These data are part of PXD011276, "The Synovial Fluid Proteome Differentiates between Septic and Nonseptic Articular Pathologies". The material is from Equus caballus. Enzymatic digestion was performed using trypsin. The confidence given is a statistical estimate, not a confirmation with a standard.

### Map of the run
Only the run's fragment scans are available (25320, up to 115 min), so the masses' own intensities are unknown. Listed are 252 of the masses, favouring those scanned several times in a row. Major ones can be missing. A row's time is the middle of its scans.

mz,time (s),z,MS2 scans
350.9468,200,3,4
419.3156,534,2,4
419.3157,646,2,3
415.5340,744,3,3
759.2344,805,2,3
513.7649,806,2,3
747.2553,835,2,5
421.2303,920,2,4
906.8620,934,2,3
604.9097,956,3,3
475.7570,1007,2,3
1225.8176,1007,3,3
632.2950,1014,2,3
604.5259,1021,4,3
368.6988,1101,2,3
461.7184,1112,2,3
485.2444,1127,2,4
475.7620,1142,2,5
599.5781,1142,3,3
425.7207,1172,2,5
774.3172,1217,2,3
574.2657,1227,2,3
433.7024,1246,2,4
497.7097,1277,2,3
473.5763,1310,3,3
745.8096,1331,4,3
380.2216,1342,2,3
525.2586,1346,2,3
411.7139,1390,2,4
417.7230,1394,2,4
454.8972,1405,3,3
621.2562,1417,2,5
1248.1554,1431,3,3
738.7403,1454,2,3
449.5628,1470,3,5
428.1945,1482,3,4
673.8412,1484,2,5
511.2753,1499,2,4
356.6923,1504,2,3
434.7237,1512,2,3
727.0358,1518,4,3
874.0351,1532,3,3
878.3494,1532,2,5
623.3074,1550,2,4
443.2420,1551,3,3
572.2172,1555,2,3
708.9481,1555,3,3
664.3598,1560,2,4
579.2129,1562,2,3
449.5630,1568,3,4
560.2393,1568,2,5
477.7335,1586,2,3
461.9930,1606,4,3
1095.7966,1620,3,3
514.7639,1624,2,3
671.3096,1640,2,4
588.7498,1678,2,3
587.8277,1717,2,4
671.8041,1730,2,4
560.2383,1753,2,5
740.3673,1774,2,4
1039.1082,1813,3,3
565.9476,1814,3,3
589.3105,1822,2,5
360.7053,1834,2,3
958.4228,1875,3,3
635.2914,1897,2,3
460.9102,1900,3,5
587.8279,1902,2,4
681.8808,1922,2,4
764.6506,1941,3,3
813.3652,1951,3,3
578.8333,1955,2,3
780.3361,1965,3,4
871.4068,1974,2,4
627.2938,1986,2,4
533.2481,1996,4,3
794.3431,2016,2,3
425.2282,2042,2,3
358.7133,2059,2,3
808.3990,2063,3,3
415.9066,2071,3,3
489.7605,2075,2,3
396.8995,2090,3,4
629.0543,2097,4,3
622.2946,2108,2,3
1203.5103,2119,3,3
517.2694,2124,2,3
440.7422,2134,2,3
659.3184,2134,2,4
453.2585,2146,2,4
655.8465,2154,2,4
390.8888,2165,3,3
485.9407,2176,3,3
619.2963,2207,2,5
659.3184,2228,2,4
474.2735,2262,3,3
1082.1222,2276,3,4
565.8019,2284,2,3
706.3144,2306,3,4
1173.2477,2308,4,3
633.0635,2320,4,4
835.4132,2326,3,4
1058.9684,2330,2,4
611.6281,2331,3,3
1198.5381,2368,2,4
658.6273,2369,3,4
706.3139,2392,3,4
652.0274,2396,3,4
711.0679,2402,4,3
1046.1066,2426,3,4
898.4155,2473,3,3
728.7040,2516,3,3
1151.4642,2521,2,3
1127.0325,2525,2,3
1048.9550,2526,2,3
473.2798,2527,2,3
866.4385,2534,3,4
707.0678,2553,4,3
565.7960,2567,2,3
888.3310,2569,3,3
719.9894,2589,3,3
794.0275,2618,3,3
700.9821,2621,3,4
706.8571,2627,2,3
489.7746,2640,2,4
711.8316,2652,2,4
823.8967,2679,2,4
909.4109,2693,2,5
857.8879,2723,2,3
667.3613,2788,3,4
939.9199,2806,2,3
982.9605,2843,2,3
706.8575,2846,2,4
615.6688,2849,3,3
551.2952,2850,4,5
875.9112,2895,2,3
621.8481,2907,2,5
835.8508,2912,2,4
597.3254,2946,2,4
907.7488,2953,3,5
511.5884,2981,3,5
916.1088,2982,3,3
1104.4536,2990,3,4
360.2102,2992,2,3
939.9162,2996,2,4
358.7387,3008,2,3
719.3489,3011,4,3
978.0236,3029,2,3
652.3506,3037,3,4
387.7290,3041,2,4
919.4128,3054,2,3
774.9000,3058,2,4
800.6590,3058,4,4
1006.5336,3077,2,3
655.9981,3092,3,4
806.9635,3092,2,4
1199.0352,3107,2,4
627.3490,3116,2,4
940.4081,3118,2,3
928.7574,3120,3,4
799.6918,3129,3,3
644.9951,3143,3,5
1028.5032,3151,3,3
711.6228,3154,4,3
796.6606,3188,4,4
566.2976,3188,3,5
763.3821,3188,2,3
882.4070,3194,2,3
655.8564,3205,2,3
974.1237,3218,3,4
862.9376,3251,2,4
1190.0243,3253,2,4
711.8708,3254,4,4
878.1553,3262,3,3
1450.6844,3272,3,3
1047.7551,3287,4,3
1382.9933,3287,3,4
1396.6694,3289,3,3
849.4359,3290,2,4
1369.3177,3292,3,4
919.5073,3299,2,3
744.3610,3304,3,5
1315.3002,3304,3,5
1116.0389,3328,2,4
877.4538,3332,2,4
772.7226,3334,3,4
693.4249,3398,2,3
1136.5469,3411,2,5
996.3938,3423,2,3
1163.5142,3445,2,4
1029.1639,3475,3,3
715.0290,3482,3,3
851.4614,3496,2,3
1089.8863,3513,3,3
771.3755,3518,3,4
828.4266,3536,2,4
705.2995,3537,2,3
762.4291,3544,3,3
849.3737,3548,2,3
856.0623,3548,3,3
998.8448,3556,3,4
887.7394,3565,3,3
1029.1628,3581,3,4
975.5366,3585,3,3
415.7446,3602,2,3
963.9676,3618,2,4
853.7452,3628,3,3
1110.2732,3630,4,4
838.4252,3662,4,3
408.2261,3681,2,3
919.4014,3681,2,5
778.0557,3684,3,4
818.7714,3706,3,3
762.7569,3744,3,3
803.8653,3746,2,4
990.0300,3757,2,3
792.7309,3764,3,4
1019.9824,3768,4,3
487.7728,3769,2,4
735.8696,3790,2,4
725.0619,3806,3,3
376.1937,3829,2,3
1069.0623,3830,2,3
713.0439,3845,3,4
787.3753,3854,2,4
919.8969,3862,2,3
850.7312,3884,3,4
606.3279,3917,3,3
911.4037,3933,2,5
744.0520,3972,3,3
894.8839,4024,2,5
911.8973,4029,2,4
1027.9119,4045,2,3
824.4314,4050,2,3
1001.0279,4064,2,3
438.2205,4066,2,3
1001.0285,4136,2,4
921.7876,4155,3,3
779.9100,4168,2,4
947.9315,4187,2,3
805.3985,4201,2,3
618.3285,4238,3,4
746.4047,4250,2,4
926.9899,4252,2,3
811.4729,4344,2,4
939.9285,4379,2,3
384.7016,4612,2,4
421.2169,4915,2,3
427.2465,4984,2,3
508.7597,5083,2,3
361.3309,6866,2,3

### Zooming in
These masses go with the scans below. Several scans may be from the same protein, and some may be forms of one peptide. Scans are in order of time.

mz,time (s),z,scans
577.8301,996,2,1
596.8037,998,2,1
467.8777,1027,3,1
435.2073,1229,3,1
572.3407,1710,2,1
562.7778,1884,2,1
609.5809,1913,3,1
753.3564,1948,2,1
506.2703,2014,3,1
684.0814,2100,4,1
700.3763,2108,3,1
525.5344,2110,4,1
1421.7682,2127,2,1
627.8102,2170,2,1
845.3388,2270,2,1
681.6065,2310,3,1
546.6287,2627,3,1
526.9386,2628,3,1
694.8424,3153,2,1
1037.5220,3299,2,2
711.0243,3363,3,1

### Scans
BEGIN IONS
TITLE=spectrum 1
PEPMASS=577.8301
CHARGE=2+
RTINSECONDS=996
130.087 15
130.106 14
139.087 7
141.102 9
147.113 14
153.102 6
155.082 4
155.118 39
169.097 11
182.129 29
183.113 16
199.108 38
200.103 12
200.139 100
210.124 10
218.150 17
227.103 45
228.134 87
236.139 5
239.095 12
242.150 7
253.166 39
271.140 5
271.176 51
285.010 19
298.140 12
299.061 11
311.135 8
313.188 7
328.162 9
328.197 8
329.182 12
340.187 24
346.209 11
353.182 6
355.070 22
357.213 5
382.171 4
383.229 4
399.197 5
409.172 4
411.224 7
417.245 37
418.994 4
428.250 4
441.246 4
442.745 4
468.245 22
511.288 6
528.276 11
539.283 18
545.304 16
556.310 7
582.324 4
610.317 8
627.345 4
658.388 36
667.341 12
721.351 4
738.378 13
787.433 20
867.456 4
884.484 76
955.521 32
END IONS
Possible peptides:
1. AKAPELQAQAK (confidence 0.99)
Peak labels:
- y1-NH3, 130.087
- internal AP-CO, 141.102
- y1, 147.113
- internal AP, 169.097
- b2-H2O, 182.129
- b2-NH3, 183.113
- internal PE-CO, 199.108
- internal QA, 200.103
- b2, 200.139
- y2, 218.150
- internal PE, 227.103
- internal LQ, 242.150
- b3-H2O, 253.166
- internal AQA, 271.140
- b3, 271.176
- internal APE, 298.140
- internal LQA, 313.188
- internal QAQ, 328.162
- y3-H2O, 328.197
- y3-NH3, 329.182
- internal PEL, 340.187
- y3, 346.209
- internal QAQA, 399.197
- internal APEL, 411.224
- y4, 417.245
- internal LQAQ, 441.246
- y8++, 442.745
- internal PELQ, 468.245
- y5-NH3, 528.276
- internal PELQA, 539.283
- y5, 545.304
- y6, 658.388
- internal PELQAQ, 667.341
- y7, 787.433
- y8-NH3, 867.456
- y8, 884.484
- y9, 955.521

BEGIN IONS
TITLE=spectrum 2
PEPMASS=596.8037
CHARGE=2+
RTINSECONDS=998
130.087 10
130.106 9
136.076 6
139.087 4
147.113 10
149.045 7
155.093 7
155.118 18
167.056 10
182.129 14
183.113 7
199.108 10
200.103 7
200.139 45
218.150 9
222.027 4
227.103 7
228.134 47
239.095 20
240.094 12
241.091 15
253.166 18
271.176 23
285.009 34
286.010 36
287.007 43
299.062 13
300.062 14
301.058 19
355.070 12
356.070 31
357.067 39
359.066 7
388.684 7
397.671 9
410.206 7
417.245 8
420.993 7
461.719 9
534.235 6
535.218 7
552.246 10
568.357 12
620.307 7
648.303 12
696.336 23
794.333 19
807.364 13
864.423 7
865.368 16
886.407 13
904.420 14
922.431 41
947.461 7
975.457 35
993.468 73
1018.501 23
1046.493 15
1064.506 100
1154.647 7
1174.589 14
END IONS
Compared with scan 1, this peptide measures about 37.95 Da heavier. Recurring here: that scan's b2, b3, y1, y2 and y4. Moved by the same mass, divided by the ion's charge: that scan's y8 to 922.431, y8++ to 461.719, y9 to 993.468.
Possible peptides:
1. AKAPELQAQAK + a calcium ion in place of two protons (+37.947 Da) (site open) (confidence 0.90)
Peak labels:
- y1-NH3, 130.087
- y1, 147.113
- b2-H2O, 182.129
- b2-NH3, 183.113
- b2, 200.139
- y2, 218.150
- b3-H2O, 253.166
- b3, 271.176
- b7++, 388.684
- y4, 417.245
- y8++, 461.719
- b5, 535.218
- a6, 620.307
- b6, 648.303
- y7-H2O, 807.364
- y8-H2O, 904.420
- y8, 922.431
- a9, 947.461
- b9, 975.457
- y9, 993.468
- a10, 1018.501
- b10, 1046.493

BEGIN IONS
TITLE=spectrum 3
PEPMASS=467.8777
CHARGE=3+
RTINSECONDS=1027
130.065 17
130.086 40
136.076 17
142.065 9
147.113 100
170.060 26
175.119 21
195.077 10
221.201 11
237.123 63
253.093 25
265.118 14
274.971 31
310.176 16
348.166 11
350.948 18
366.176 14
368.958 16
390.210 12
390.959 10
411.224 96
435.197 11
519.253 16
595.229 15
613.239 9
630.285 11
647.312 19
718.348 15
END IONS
Possible peptides:
1. HDLC(cam)SAAQENTR (confidence 0.99)
Peak labels:
- y1, 175.119
- b2, 253.093
- b3-H2O, 348.166
- b3, 366.176
- y3, 390.210
- y4, 519.253
- b5-H2O, 595.229
- b5, 613.239
- y5-NH3, 630.285
- y5, 647.312
- y6, 718.348

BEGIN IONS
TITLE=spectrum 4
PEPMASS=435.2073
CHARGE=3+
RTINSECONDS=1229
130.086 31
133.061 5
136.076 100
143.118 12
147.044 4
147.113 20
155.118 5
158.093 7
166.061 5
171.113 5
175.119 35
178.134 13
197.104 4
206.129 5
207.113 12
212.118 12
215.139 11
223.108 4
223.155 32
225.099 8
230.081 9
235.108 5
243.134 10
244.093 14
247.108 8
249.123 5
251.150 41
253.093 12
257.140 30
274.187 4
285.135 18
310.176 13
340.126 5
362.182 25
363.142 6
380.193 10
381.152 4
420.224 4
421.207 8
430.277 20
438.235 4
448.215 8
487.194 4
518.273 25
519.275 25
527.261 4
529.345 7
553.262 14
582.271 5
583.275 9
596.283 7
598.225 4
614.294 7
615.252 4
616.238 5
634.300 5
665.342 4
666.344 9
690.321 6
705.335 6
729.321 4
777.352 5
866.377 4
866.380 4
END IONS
Possible peptides:
1. HLEFSHDQYK (confidence 0.99)
Peak labels:
- y1-NH3, 130.086
- Imm-Y, 136.076
- y1, 147.113
- internal SH-CO, 197.104
- internal FS-CO, 207.113
- internal LE-CO, 215.139
- a2, 223.155
- internal SH, 225.099
- internal FS, 235.108
- internal LE, 243.134
- internal DQ, 244.093
- b2, 251.150
- internal HD, 253.093
- y2, 310.176
- internal SHD, 340.126
- b3-H2O, 362.182
- b3, 380.193
- internal HDQ, 381.152
- y3-H2O, 420.224
- y3-NH3, 421.207
- y3, 438.235
- internal FSHD, 487.194
- b4, 527.261
- y4, 553.262
- b5-H2O, 596.283
- b5, 614.294
- y5, 690.321
- y6, 777.352
- b7, 866.380

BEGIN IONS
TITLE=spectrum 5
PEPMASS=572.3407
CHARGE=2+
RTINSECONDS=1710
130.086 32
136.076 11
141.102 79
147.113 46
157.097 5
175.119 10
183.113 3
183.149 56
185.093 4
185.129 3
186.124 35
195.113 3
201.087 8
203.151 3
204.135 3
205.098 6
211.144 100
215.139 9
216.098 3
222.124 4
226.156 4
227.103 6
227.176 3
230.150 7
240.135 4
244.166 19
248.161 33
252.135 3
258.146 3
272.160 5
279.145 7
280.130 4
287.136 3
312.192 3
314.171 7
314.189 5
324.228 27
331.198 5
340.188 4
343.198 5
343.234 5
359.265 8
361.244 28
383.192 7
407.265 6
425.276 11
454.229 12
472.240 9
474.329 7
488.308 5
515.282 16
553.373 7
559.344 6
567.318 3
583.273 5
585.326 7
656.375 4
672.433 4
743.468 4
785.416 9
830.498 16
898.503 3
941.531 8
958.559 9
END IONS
Possible peptides:
1. ISRLDAELVK (confidence 0.99)
Peak labels:
- y1-NH3, 130.086
- y1, 147.113
- b2-H2O, 183.113
- y3, 359.265
- y4, 488.308
- y5, 559.344
- b6, 656.375
- b7, 785.416
- b8, 898.503

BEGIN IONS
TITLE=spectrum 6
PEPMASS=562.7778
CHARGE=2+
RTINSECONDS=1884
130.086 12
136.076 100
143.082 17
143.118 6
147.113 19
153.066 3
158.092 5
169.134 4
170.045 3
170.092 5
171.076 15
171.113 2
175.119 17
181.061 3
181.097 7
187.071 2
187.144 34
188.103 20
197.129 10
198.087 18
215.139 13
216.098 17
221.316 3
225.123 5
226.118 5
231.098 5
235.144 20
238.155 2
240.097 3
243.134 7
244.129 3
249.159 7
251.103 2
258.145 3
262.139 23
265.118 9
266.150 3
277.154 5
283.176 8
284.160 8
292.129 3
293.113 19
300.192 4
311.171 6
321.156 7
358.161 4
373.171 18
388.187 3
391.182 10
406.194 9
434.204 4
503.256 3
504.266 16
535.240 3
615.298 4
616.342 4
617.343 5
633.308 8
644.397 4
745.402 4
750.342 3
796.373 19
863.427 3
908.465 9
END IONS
Possible peptides:
1. NTIYEIEDK (confidence 0.99)
Peak labels:
- y1-NH3, 130.086
- Imm-Y, 136.076
- y1, 147.113
- internal TI-CO, 187.144
- a2, 188.103
- internal TI-H2O, 197.129
- b2-H2O, 198.087
- internal TI, 215.139
- b2, 216.098
- internal EI-H2O, 225.123
- internal EI, 243.134
- y2-H2O, 244.129
- internal IY-CO, 249.159
- y2, 262.139
- internal YE-CO, 265.118
- internal IY, 277.154
- internal YE, 293.113
- b3-H2O, 311.171
- internal IED, 358.161
- y3-H2O, 373.171
- internal IYE-H2O, 388.187
- y3, 391.182
- internal IYE, 406.194
- y4, 504.266
- internal YEIE, 535.240
- y5-H2O, 615.298
- y5, 633.308
- y6, 796.373

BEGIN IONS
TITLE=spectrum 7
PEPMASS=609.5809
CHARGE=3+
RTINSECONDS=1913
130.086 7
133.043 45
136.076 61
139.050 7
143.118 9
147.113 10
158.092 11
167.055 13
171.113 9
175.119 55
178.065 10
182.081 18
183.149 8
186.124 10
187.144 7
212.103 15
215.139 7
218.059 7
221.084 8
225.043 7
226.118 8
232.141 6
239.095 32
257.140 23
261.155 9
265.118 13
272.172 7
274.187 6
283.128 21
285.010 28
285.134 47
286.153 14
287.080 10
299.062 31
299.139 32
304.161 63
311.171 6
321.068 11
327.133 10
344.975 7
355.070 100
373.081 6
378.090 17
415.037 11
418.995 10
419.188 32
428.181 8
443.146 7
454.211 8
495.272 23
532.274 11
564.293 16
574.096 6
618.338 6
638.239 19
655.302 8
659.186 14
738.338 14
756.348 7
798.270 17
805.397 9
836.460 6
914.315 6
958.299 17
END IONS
Possible peptides:
1. HFPIC(cam)TLC(cam)C(cam)GC(cam)C(cam)NK (confidence 0.99)
Peak labels:
- y1-NH3, 130.086
- Imm-C(cam), 133.043
- y1, 147.113
- a2, 257.140
- y2, 261.155
- b2, 285.134
- b4, 495.272
- y5, 638.239
- b5, 655.302
- b6-H2O, 738.338
- b6, 756.348
- y6, 798.270
- y7, 958.299

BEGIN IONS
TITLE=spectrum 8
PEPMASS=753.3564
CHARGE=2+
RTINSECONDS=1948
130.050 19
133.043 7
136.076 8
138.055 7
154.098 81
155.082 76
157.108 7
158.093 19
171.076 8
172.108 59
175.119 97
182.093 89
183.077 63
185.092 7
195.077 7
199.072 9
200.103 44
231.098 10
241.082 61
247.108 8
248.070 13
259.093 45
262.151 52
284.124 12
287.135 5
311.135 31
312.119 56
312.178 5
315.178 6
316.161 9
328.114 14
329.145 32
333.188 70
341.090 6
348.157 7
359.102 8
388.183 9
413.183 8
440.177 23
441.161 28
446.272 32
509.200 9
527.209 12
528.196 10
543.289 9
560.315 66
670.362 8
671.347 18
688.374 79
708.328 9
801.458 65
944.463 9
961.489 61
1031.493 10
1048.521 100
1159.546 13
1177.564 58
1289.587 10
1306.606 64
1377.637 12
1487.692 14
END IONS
Possible peptides:
1. QAEESC(cam)LQNLASR (confidence 0.99)
Peak labels:
- Imm-C(cam), 133.043
- y1-H2O, 157.108
- y1-NH3, 158.093
- a2, 172.108
- y1, 175.119
- b2-H2O, 182.093
- b2-NH3, 183.077
- b2, 200.103
- internal EE-CO, 231.098
- internal EE-H2O, 241.082
- internal SC(cam), 248.070
- internal EE, 259.093
- y2, 262.151
- b3-H2O, 311.135
- b3-NH3, 312.119
- y3-H2O, 315.178
- y3-NH3, 316.161
- b3, 329.145
- y3, 333.188
- b4-H2O, 440.177
- b4-NH3, 441.161
- y4, 446.272
- b5-H2O, 527.209
- b5-NH3, 528.196
- y5-NH3, 543.289
- y5, 560.315
- y6-H2O, 670.362
- y6-NH3, 671.347
- y6, 688.374
- y7, 801.458
- y8-NH3, 944.463
- y8, 961.489
- y9-NH3, 1031.493
- y9, 1048.521
- y10-H2O, 1159.546
- y10, 1177.564
- y11-NH3, 1289.587
- y11, 1306.606
- y12, 1377.637

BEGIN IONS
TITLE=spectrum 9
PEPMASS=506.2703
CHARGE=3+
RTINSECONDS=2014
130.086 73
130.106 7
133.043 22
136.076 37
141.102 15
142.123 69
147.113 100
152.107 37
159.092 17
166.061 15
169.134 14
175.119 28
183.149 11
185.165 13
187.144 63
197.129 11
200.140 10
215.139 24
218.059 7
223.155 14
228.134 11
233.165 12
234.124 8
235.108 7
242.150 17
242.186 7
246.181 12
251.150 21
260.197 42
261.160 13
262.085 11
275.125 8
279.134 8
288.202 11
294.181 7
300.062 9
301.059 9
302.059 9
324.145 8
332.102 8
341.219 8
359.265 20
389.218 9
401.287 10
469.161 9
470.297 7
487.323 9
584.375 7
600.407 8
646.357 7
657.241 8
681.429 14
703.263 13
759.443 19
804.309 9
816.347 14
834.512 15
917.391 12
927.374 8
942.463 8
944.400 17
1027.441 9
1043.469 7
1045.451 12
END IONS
Possible peptides:
1. LTC(cam)GNHSFIQVIK (confidence 0.99)
Peak labels:
- y1-NH3, 130.086
- Imm-C(cam), 133.043
- y1, 147.113
- a2, 187.144
- b2-H2O, 197.129
- b2, 215.139
- y2-H2O, 242.186
- y2, 260.197
- internal C(cam)GN, 332.102
- internal IQV, 341.219
- y3, 359.265
- internal FIQ, 389.218
- internal C(cam)GNH, 469.161
- y4-NH3, 470.297
- y4, 487.323
- y5, 600.407
- y7, 834.512
- b8, 917.391

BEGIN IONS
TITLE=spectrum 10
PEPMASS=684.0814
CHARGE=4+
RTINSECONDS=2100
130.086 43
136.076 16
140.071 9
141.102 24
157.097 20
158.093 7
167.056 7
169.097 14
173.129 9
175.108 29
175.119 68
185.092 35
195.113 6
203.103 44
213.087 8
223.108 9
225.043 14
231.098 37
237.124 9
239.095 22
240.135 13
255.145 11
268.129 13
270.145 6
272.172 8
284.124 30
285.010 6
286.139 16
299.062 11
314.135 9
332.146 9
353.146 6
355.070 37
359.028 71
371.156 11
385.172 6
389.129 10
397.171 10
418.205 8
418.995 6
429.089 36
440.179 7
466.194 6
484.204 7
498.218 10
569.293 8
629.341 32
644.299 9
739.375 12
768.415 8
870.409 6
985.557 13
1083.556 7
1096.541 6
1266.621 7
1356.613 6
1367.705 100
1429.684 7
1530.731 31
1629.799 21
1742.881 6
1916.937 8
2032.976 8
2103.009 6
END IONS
Possible peptides:
1. TTTETPADSSLVTYELHSRPEQDR (confidence 0.99)
Peak labels:
- Imm-Y, 136.076
- y1-NH3, 158.093
- a2, 175.108
- y1, 175.119
- b2-H2O, 185.092
- b2, 203.103
- internal TPA, 270.145
- internal PAD, 284.124
- b3-H2O, 286.139
- internal TTE-H2O, 314.135
- internal TTE, 332.146
- internal PADS, 371.156
- internal TPAD, 385.172
- y3, 418.205
- y9++, 569.293
- y5, 644.299
- y7-NH3, 870.409
- y10, 1266.621
- y11, 1429.684
- y12, 1530.731
- y13, 1629.799
- y14, 1742.881
- y16, 1916.937
- y18, 2103.009

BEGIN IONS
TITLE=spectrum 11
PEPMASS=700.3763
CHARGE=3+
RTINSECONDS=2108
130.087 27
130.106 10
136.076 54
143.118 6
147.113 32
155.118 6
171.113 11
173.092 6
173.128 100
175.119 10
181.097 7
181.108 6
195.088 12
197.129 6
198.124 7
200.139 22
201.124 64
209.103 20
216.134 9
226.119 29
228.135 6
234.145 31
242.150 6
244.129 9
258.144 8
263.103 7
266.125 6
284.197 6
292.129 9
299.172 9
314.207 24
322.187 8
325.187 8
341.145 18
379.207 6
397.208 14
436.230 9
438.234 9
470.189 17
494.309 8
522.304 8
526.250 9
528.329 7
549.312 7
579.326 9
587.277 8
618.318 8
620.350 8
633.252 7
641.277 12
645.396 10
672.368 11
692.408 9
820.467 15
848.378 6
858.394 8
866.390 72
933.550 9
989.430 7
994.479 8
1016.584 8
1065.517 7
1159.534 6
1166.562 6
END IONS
Possible peptides:
1. SLLAHGLQLTAKPQDEYSK (confidence 0.99)
Peak labels:
- y1-NH3, 130.087
- Imm-Y, 136.076
- internal GL-CO, 143.118
- y1, 147.113
- internal GL, 171.113
- internal TA, 173.092
- a2, 173.128
- internal AH-CO, 181.108
- internal HG, 195.088
- internal PQ-CO, 198.124
- internal AK, 200.139
- b2, 201.124
- internal AH, 209.103
- y2-H2O, 216.134
- internal PQ, 226.119
- y2, 234.145
- internal LQ, 242.150
- internal AHG, 266.125
- internal GLQ, 299.172
- b3, 314.207
- internal LAH, 322.187
- internal PQD, 341.145
- internal LAHG, 379.207
- y3, 397.208
- internal HGLQ, 436.230
- internal PQDE, 470.189
- a5, 494.309
- b5, 522.304
- y4, 526.250
- b6, 579.326
- internal PQDEY, 633.252
- y5, 641.277
- b7, 692.408
- b8, 820.467
- y7-H2O, 848.378
- y7, 866.390
- b9, 933.550
- y8, 994.479
- b10-H2O, 1016.584
- y9, 1065.517
- y10, 1166.562

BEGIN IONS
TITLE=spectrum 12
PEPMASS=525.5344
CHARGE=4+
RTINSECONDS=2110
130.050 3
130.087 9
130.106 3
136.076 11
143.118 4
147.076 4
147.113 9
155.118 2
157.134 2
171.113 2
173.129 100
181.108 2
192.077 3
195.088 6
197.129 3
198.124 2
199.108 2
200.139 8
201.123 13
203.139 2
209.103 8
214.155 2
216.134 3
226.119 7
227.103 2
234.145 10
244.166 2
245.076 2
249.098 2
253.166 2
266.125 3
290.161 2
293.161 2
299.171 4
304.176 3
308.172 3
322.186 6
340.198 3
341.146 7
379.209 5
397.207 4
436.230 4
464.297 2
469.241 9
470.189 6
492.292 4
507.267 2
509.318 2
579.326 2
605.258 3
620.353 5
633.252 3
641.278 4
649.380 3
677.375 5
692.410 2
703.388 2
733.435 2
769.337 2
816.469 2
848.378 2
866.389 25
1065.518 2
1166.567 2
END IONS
Same neutral mass as scan 11, at another charge and at about the same time. Recurring here: scan 11's b7, y1, y2, y3, y5, y7, y9 and y10.
Possible peptides:
1. SLLAHGLQLTAKPQDEYSK (confidence 0.99)
Peak labels:
- y1-NH3, 130.087
- Imm-Y, 136.076
- internal GL-CO, 143.118
- y1, 147.113
- internal GL, 171.113
- a2, 173.129
- internal AH-CO, 181.108
- internal HG, 195.088
- internal PQ-CO, 198.124
- y3++, 199.108
- internal AK, 200.139
- b2, 201.123
- internal AH, 209.103
- y2-H2O, 216.134
- internal PQ, 226.119
- y2, 234.145
- internal DE, 245.076
- internal AHG, 266.125
- internal GLQ, 299.171
- internal HGL, 308.172
- internal LAH, 322.186
- internal PQD, 341.146
- internal LAHG, 379.209
- y3, 397.207
- internal HGLQ, 436.230
- internal KPQD, 469.241
- internal PQDE, 470.189
- b6, 579.326
- internal PQDEY, 633.252
- y5, 641.278
- b7, 692.410
- y6, 769.337
- y7-H2O, 848.378
- y7, 866.389
- y9, 1065.518
- y10, 1166.567

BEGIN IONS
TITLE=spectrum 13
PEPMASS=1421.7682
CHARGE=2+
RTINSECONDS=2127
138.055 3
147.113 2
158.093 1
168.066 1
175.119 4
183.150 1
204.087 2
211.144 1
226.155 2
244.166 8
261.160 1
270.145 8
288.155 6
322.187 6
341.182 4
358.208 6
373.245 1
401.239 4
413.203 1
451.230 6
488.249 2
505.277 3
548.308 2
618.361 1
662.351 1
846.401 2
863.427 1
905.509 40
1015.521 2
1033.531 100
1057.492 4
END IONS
Possible peptides: no peptide assigned

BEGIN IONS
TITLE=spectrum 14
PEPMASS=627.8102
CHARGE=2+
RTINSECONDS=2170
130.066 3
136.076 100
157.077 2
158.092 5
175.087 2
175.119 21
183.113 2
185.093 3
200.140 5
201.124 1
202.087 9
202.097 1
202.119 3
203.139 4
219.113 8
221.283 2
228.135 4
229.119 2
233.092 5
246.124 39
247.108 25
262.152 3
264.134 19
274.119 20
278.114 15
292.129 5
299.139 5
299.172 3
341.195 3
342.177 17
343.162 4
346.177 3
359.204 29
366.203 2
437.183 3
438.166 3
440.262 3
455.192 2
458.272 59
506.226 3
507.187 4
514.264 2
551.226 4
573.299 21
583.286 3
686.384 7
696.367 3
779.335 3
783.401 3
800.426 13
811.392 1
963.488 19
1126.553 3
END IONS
Possible peptides:
1. QYYNIDVPSR (confidence 0.99)
Peak labels:
- Imm-Y, 136.076
- y1-NH3, 158.092
- y1, 175.119
- internal PS, 185.093
- internal NI-CO, 200.140
- internal ID-CO, 201.124
- internal NI, 228.135
- internal ID, 229.119
- y2, 262.152
- a2, 264.134
- b2-H2O, 274.119
- internal YN, 278.114
- b2, 292.129
- y3-H2O, 341.195
- y3-NH3, 342.177
- internal NID, 343.162
- y3, 359.204
- b3-H2O, 437.183
- b3-NH3, 438.166
- y4-H2O, 440.262
- b3, 455.192
- y4, 458.272
- internal YNID, 506.226
- b4-H2O, 551.226
- y5, 573.299
- y6, 686.384
- b6-H2O, 779.335
- y7-NH3, 783.401
- y7, 800.426
- y8, 963.488
- y9, 1126.553

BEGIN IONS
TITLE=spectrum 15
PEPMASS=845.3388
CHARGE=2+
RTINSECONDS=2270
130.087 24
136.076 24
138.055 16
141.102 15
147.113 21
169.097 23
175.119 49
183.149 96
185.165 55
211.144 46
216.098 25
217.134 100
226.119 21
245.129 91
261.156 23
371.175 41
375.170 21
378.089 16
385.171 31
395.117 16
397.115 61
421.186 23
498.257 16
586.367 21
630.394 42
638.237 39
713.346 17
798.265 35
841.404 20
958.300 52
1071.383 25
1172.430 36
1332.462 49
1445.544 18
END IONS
Against scan 7, the neutral mass is about 137.06 Da lighter. Shared peaks include that scan's y1, y2, y5, y6 and y7.
Possible peptides:
1. FPIC(cam)TLC(cam)C(cam)GC(cam)C(cam)NK (confidence 0.99)
Peak labels:
- y1-NH3, 130.087
- y1, 147.113
- internal PI-CO, 183.149
- internal PI, 211.144
- a2, 217.134
- b2, 245.129
- y2, 261.156
- internal PIC(cam), 371.175
- internal IC(cam)T, 375.170
- internal C(cam)C(cam)G, 378.089
- y3, 421.186
- y5, 638.237
- y6, 798.265
- y7, 958.300
- y8, 1071.383
- y9, 1172.430
- y10, 1332.462
- y11, 1445.544

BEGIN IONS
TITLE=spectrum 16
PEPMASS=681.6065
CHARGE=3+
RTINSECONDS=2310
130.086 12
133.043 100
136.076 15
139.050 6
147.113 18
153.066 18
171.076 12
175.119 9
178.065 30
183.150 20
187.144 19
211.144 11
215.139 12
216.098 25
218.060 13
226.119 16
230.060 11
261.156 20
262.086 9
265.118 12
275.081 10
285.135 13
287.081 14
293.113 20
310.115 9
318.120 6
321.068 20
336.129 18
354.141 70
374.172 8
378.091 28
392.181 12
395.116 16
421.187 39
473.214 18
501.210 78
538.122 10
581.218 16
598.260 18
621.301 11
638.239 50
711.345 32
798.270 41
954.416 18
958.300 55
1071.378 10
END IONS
Compared with scan 7, this peptide measures about 216.08 Da heavier. The peaks in common include that scan's y1, y2, y5, y6 and y7. Shifted by that mass: scan 7's b2 to 501.210 (b4 here), b4 to 711.345 (b6 here).
Possible peptides:
1. DTHFPIC(cam)TLC(cam)C(cam)GC(cam)C(cam)NK (confidence 0.99)
Peak labels:
- y1-NH3, 130.086
- Imm-C(cam), 133.043
- y1, 147.113
- internal PI-CO, 183.150
- internal TL-CO, 187.144
- internal PI, 211.144
- internal TL, 215.139
- internal C(cam)G, 218.060
- y2, 261.156
- internal C(cam)T, 262.086
- internal C(cam)N, 275.081
- internal HF, 285.135
- internal C(cam)C(cam), 321.068
- b3-H2O, 336.129
- b3, 354.141
- internal C(cam)C(cam)G, 378.091
- y3, 421.187
- a4, 473.214
- b4, 501.210
- internal C(cam)C(cam)GC(cam), 538.122
- y4, 581.218
- b5, 598.260
- y5, 638.239
- b6, 711.345
- y6, 798.270
- b8-H2O, 954.416
- y7, 958.300
- y8, 1071.378

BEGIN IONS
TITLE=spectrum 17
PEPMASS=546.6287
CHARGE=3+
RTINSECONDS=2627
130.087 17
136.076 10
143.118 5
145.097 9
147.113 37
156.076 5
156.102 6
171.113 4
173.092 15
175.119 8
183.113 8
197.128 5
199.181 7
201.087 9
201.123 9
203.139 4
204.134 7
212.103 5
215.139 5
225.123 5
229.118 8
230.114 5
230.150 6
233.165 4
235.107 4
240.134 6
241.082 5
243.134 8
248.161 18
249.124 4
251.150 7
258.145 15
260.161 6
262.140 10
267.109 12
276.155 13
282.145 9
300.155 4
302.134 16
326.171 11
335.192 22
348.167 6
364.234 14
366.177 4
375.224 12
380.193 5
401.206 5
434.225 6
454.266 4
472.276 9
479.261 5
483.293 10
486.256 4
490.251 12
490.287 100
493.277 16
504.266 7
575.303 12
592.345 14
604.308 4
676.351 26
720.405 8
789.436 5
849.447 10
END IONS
Possible peptides:
1. LLHEVQELTAEVEK (confidence 0.99)
Peak labels:
- y1-NH3, 130.087
- y1, 147.113
- a2, 199.181
- y2-H2O, 258.145
- y2, 276.155
- internal AEV-H2O, 282.145
- internal AEV, 300.155
- internal TAE, 302.134
- internal HEV-H2O, 348.167
- b3, 364.234
- internal HEV, 366.177
- y3, 375.224
- internal LHE, 380.193
- internal TAEV, 401.206
- internal LHEV, 479.261
- y4-H2O, 486.256
- b4, 493.277
- y4, 504.266
- y5, 575.303
- b5, 592.345
- y6, 676.351
- b6, 720.405
- y7, 789.436
- b7, 849.447

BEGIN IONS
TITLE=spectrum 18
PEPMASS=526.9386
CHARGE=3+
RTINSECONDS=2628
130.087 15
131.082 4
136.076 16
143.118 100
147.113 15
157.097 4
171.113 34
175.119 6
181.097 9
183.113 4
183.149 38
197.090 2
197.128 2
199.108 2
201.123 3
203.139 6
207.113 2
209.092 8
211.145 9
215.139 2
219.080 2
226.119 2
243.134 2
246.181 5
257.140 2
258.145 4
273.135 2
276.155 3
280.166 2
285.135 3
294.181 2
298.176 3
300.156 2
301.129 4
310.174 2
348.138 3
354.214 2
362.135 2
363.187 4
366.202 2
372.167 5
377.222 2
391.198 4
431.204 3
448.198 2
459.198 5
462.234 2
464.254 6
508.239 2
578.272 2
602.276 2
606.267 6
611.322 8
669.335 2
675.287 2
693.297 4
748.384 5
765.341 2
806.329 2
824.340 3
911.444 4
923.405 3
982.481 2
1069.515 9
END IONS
Possible peptides:
1. GLEPISAYHFSMVK (confidence 0.99)
Peak labels:
- y1-NH3, 130.087
- Imm-Y, 136.076
- a2, 143.118
- y1, 147.113
- b2, 171.113
- internal IS-H2O, 183.113
- internal PI-CO, 183.149
- internal IS, 201.123
- internal PI, 211.145
- internal LE-CO, 215.139
- internal SM, 219.080
- internal LE, 243.134
- y2, 246.181
- internal HF-CO, 257.140
- internal YH-CO, 273.135
- internal PIS-H2O, 280.166
- internal HF, 285.135
- internal PIS, 298.176
- b3, 300.156
- internal YH, 301.129
- internal AYH, 372.167
- y3, 377.222
- internal YHF, 448.198
- internal SAYH, 459.198
- y4, 464.254
- y5, 611.322
- internal PISAYH, 669.335
- y6, 748.384
- y7, 911.444
- y8, 982.481
- y9, 1069.515

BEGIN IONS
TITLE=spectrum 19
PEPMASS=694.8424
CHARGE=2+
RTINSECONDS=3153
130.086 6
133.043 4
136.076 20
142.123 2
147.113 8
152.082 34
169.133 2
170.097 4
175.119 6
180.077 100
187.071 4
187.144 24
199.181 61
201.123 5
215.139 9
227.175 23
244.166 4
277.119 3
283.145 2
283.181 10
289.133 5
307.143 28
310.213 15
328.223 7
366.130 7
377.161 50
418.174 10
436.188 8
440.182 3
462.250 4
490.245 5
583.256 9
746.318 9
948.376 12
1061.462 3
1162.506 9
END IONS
Possible peptides:
1. IITISDYFEC(cam)K (confidence 0.99)
Peak labels:
- y1-NH3, 130.086
- Imm-C(cam), 133.043
- Imm-Y, 136.076
- y1, 147.113
- internal IT-CO, 187.144
- a2, 199.181
- internal IS, 201.123
- internal IT, 215.139
- b2, 227.175
- internal FE, 277.119
- y2-H2O, 289.133
- y2, 307.143
- b3-H2O, 310.213
- b3, 328.223
- internal SDY, 366.130
- y3-H2O, 418.174
- y3, 436.188
- internal YFE, 440.182
- y4, 583.256
- y5, 746.318
- y7, 948.376
- y8, 1061.462
- y9, 1162.506

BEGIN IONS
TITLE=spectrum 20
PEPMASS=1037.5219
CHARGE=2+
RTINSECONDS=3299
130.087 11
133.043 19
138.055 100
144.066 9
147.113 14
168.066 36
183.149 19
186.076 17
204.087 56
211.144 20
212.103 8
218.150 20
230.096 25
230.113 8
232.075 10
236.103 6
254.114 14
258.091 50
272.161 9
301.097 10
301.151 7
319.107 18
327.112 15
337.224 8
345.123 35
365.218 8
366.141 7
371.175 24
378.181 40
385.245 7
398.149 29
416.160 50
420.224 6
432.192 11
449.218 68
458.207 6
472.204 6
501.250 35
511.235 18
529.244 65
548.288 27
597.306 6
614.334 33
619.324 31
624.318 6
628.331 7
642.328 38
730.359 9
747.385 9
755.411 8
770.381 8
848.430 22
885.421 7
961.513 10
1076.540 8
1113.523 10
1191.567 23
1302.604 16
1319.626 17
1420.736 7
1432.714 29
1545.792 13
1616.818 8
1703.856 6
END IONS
Possible peptides:
1. IPC(cam)SALLQDDITQAVAC(cam)AK (confidence 0.99)
Peak labels:
- y1-NH3, 130.087
- Imm-C(cam), 133.043
- y1, 147.113
- a2, 183.149
- b2, 211.144
- internal TQ-H2O, 212.103
- y2, 218.150
- internal PC(cam)-CO, 230.096
- internal TQ, 230.113
- internal AC(cam), 232.075
- internal PC(cam), 258.091
- internal SAL, 272.161
- internal C(cam)SA-H2O, 301.097
- internal TQA, 301.151
- internal C(cam)SA, 319.107
- internal PC(cam)S-H2O, 327.112
- internal PC(cam)S, 345.123
- b3, 371.175
- y3, 378.181
- internal SALL, 385.245
- internal PC(cam)SA, 416.160
- y4-NH3, 432.192
- y4, 449.218
- b4, 458.207
- internal LQDD, 472.204
- a5, 501.250
- b5-H2O, 511.235
- b5, 529.244
- y5, 548.288
- a6, 614.334
- y6, 619.324
- b6-H2O, 624.318
- b6, 642.328
- y7-NH3, 730.359
- y7, 747.385
- b7, 755.411
- y8, 848.430
- y9, 961.513
- y10, 1076.540
- b10, 1113.523
- y11, 1191.567
- y12-NH3, 1302.604
- y12, 1319.626
- y13, 1432.714
- y14, 1545.792
- y15, 1616.818
- y16, 1703.856

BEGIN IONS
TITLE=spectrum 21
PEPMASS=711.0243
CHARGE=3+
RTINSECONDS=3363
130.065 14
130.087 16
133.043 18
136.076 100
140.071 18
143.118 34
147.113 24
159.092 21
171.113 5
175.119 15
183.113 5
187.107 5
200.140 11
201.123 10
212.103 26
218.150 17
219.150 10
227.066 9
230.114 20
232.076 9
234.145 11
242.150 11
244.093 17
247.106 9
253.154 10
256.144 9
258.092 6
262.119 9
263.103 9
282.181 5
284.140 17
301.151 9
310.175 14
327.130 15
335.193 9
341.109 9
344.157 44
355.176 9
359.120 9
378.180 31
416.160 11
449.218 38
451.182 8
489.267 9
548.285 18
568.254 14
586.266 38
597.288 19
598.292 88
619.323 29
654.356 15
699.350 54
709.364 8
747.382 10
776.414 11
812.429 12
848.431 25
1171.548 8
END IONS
Compared with scan 20, this peptide measures about 57.02 Da heavier. Recurring here: that scan's y1, y2, y3, y4, y5, y6, y7 and y8. Moved by the same mass: scan 20's b5 to 586.266, b6 to 699.350, b7 to 812.429.
Possible peptides:
1. (cam)-IPC(cam)SALLQDDITQAVAC(cam)AK (confidence 0.90)
Peak labels:
- y1-NH3, 130.087
- Imm-C(cam), 133.043
- a1, 143.118
- y1, 147.113
- b1, 171.113
- y2-H2O, 200.140
- y2-NH3, 201.123
- y2, 218.150
- internal AVA, 242.150
- internal TQA, 301.151
- internal QDD, 359.120
- y3, 378.180
- internal PC(cam)SA, 416.160
- y4, 449.218
- y5, 548.285
- b5-H2O, 568.254
- b5, 586.266
- y6, 619.323
- b6, 699.350
- y7, 747.382
- b7, 812.429
- y8, 848.431

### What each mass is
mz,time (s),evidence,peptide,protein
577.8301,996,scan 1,AKAPELQAQAK,a variant or close relative of APOA2
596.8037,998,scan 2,"AKAPELQAQAK plus a calcium ion in place of two protons (+37.947 Da), site not determined",a variant or close relative of APOA2
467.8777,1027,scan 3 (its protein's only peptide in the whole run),HDLC(cam)SAAQENTR,STC2 (rests on one peptide)
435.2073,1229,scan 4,HLEFSHDQYK,NANS
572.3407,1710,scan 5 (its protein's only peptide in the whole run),ISRLDAELVK,CHMP5 (rests on one peptide)
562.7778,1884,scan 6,NTIYEIEDK,MNDA
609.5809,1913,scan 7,HFPIC(cam)TLC(cam)C(cam)GC(cam)C(cam)NK,Hepcidin antimicrobial peptide (A0A3Q2H0R5)
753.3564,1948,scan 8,QAEESC(cam)LQNLASR,APOA2
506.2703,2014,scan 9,LTC(cam)GNHSFIQVIK,MNDA
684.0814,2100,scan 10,TTTETPADSSLVTYELHSRPEQDR,DCTN2
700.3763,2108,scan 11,SLLAHGLQLTAKPQDEYSK,MNDA
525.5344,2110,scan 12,SLLAHGLQLTAKPQDEYSK,MNDA
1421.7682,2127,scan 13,not assigned,-
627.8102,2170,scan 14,QYYNIDVPSR,SMB domain-containing protein (F6VTD3)
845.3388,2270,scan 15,FPIC(cam)TLC(cam)C(cam)GC(cam)C(cam)NK,Hepcidin antimicrobial peptide (A0A3Q2H0R5)
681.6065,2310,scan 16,DTHFPIC(cam)TLC(cam)C(cam)GC(cam)C(cam)NK,Hepcidin antimicrobial peptide (A0A3Q2H0R5)
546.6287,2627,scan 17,LLHEVQELTAEVEK,DCTN2
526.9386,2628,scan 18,GLEPISAYHFSMVK,MNDA
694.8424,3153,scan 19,IITISDYFEC(cam)K,MNDA
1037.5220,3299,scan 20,IPC(cam)SALLQDDITQAVAC(cam)AK,LYZ
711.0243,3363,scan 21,(cam)-IPC(cam)SALLQDDITQAVAC(cam)AK,LYZ

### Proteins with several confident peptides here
- Scans 1, 2 and 8: 2 peptides of Apolipoprotein A-II (APOA2, P83704) or of its close relatives.
- Scans 6, 9, 11, 12, 18 and 19: 5 peptides of Myeloid cell nuclear differentiation antigen (MNDA, A0A9L0S3Z2). These scans cover residues 13-45, 265-275, 338-346 and 385-397 of its 419 residues.
- Scans 7, 15 and 16: 3 peptides of Hepcidin antimicrobial peptide (A0A3Q2H0R5). These scans cover residues 98-113 of its 122 residues.
- Scans 10 and 17: 2 peptides of Dynactin subunit 2 (DCTN2, A0A9L0T5N9). These scans cover residues 106-119 and 196-219 of its 422 residues.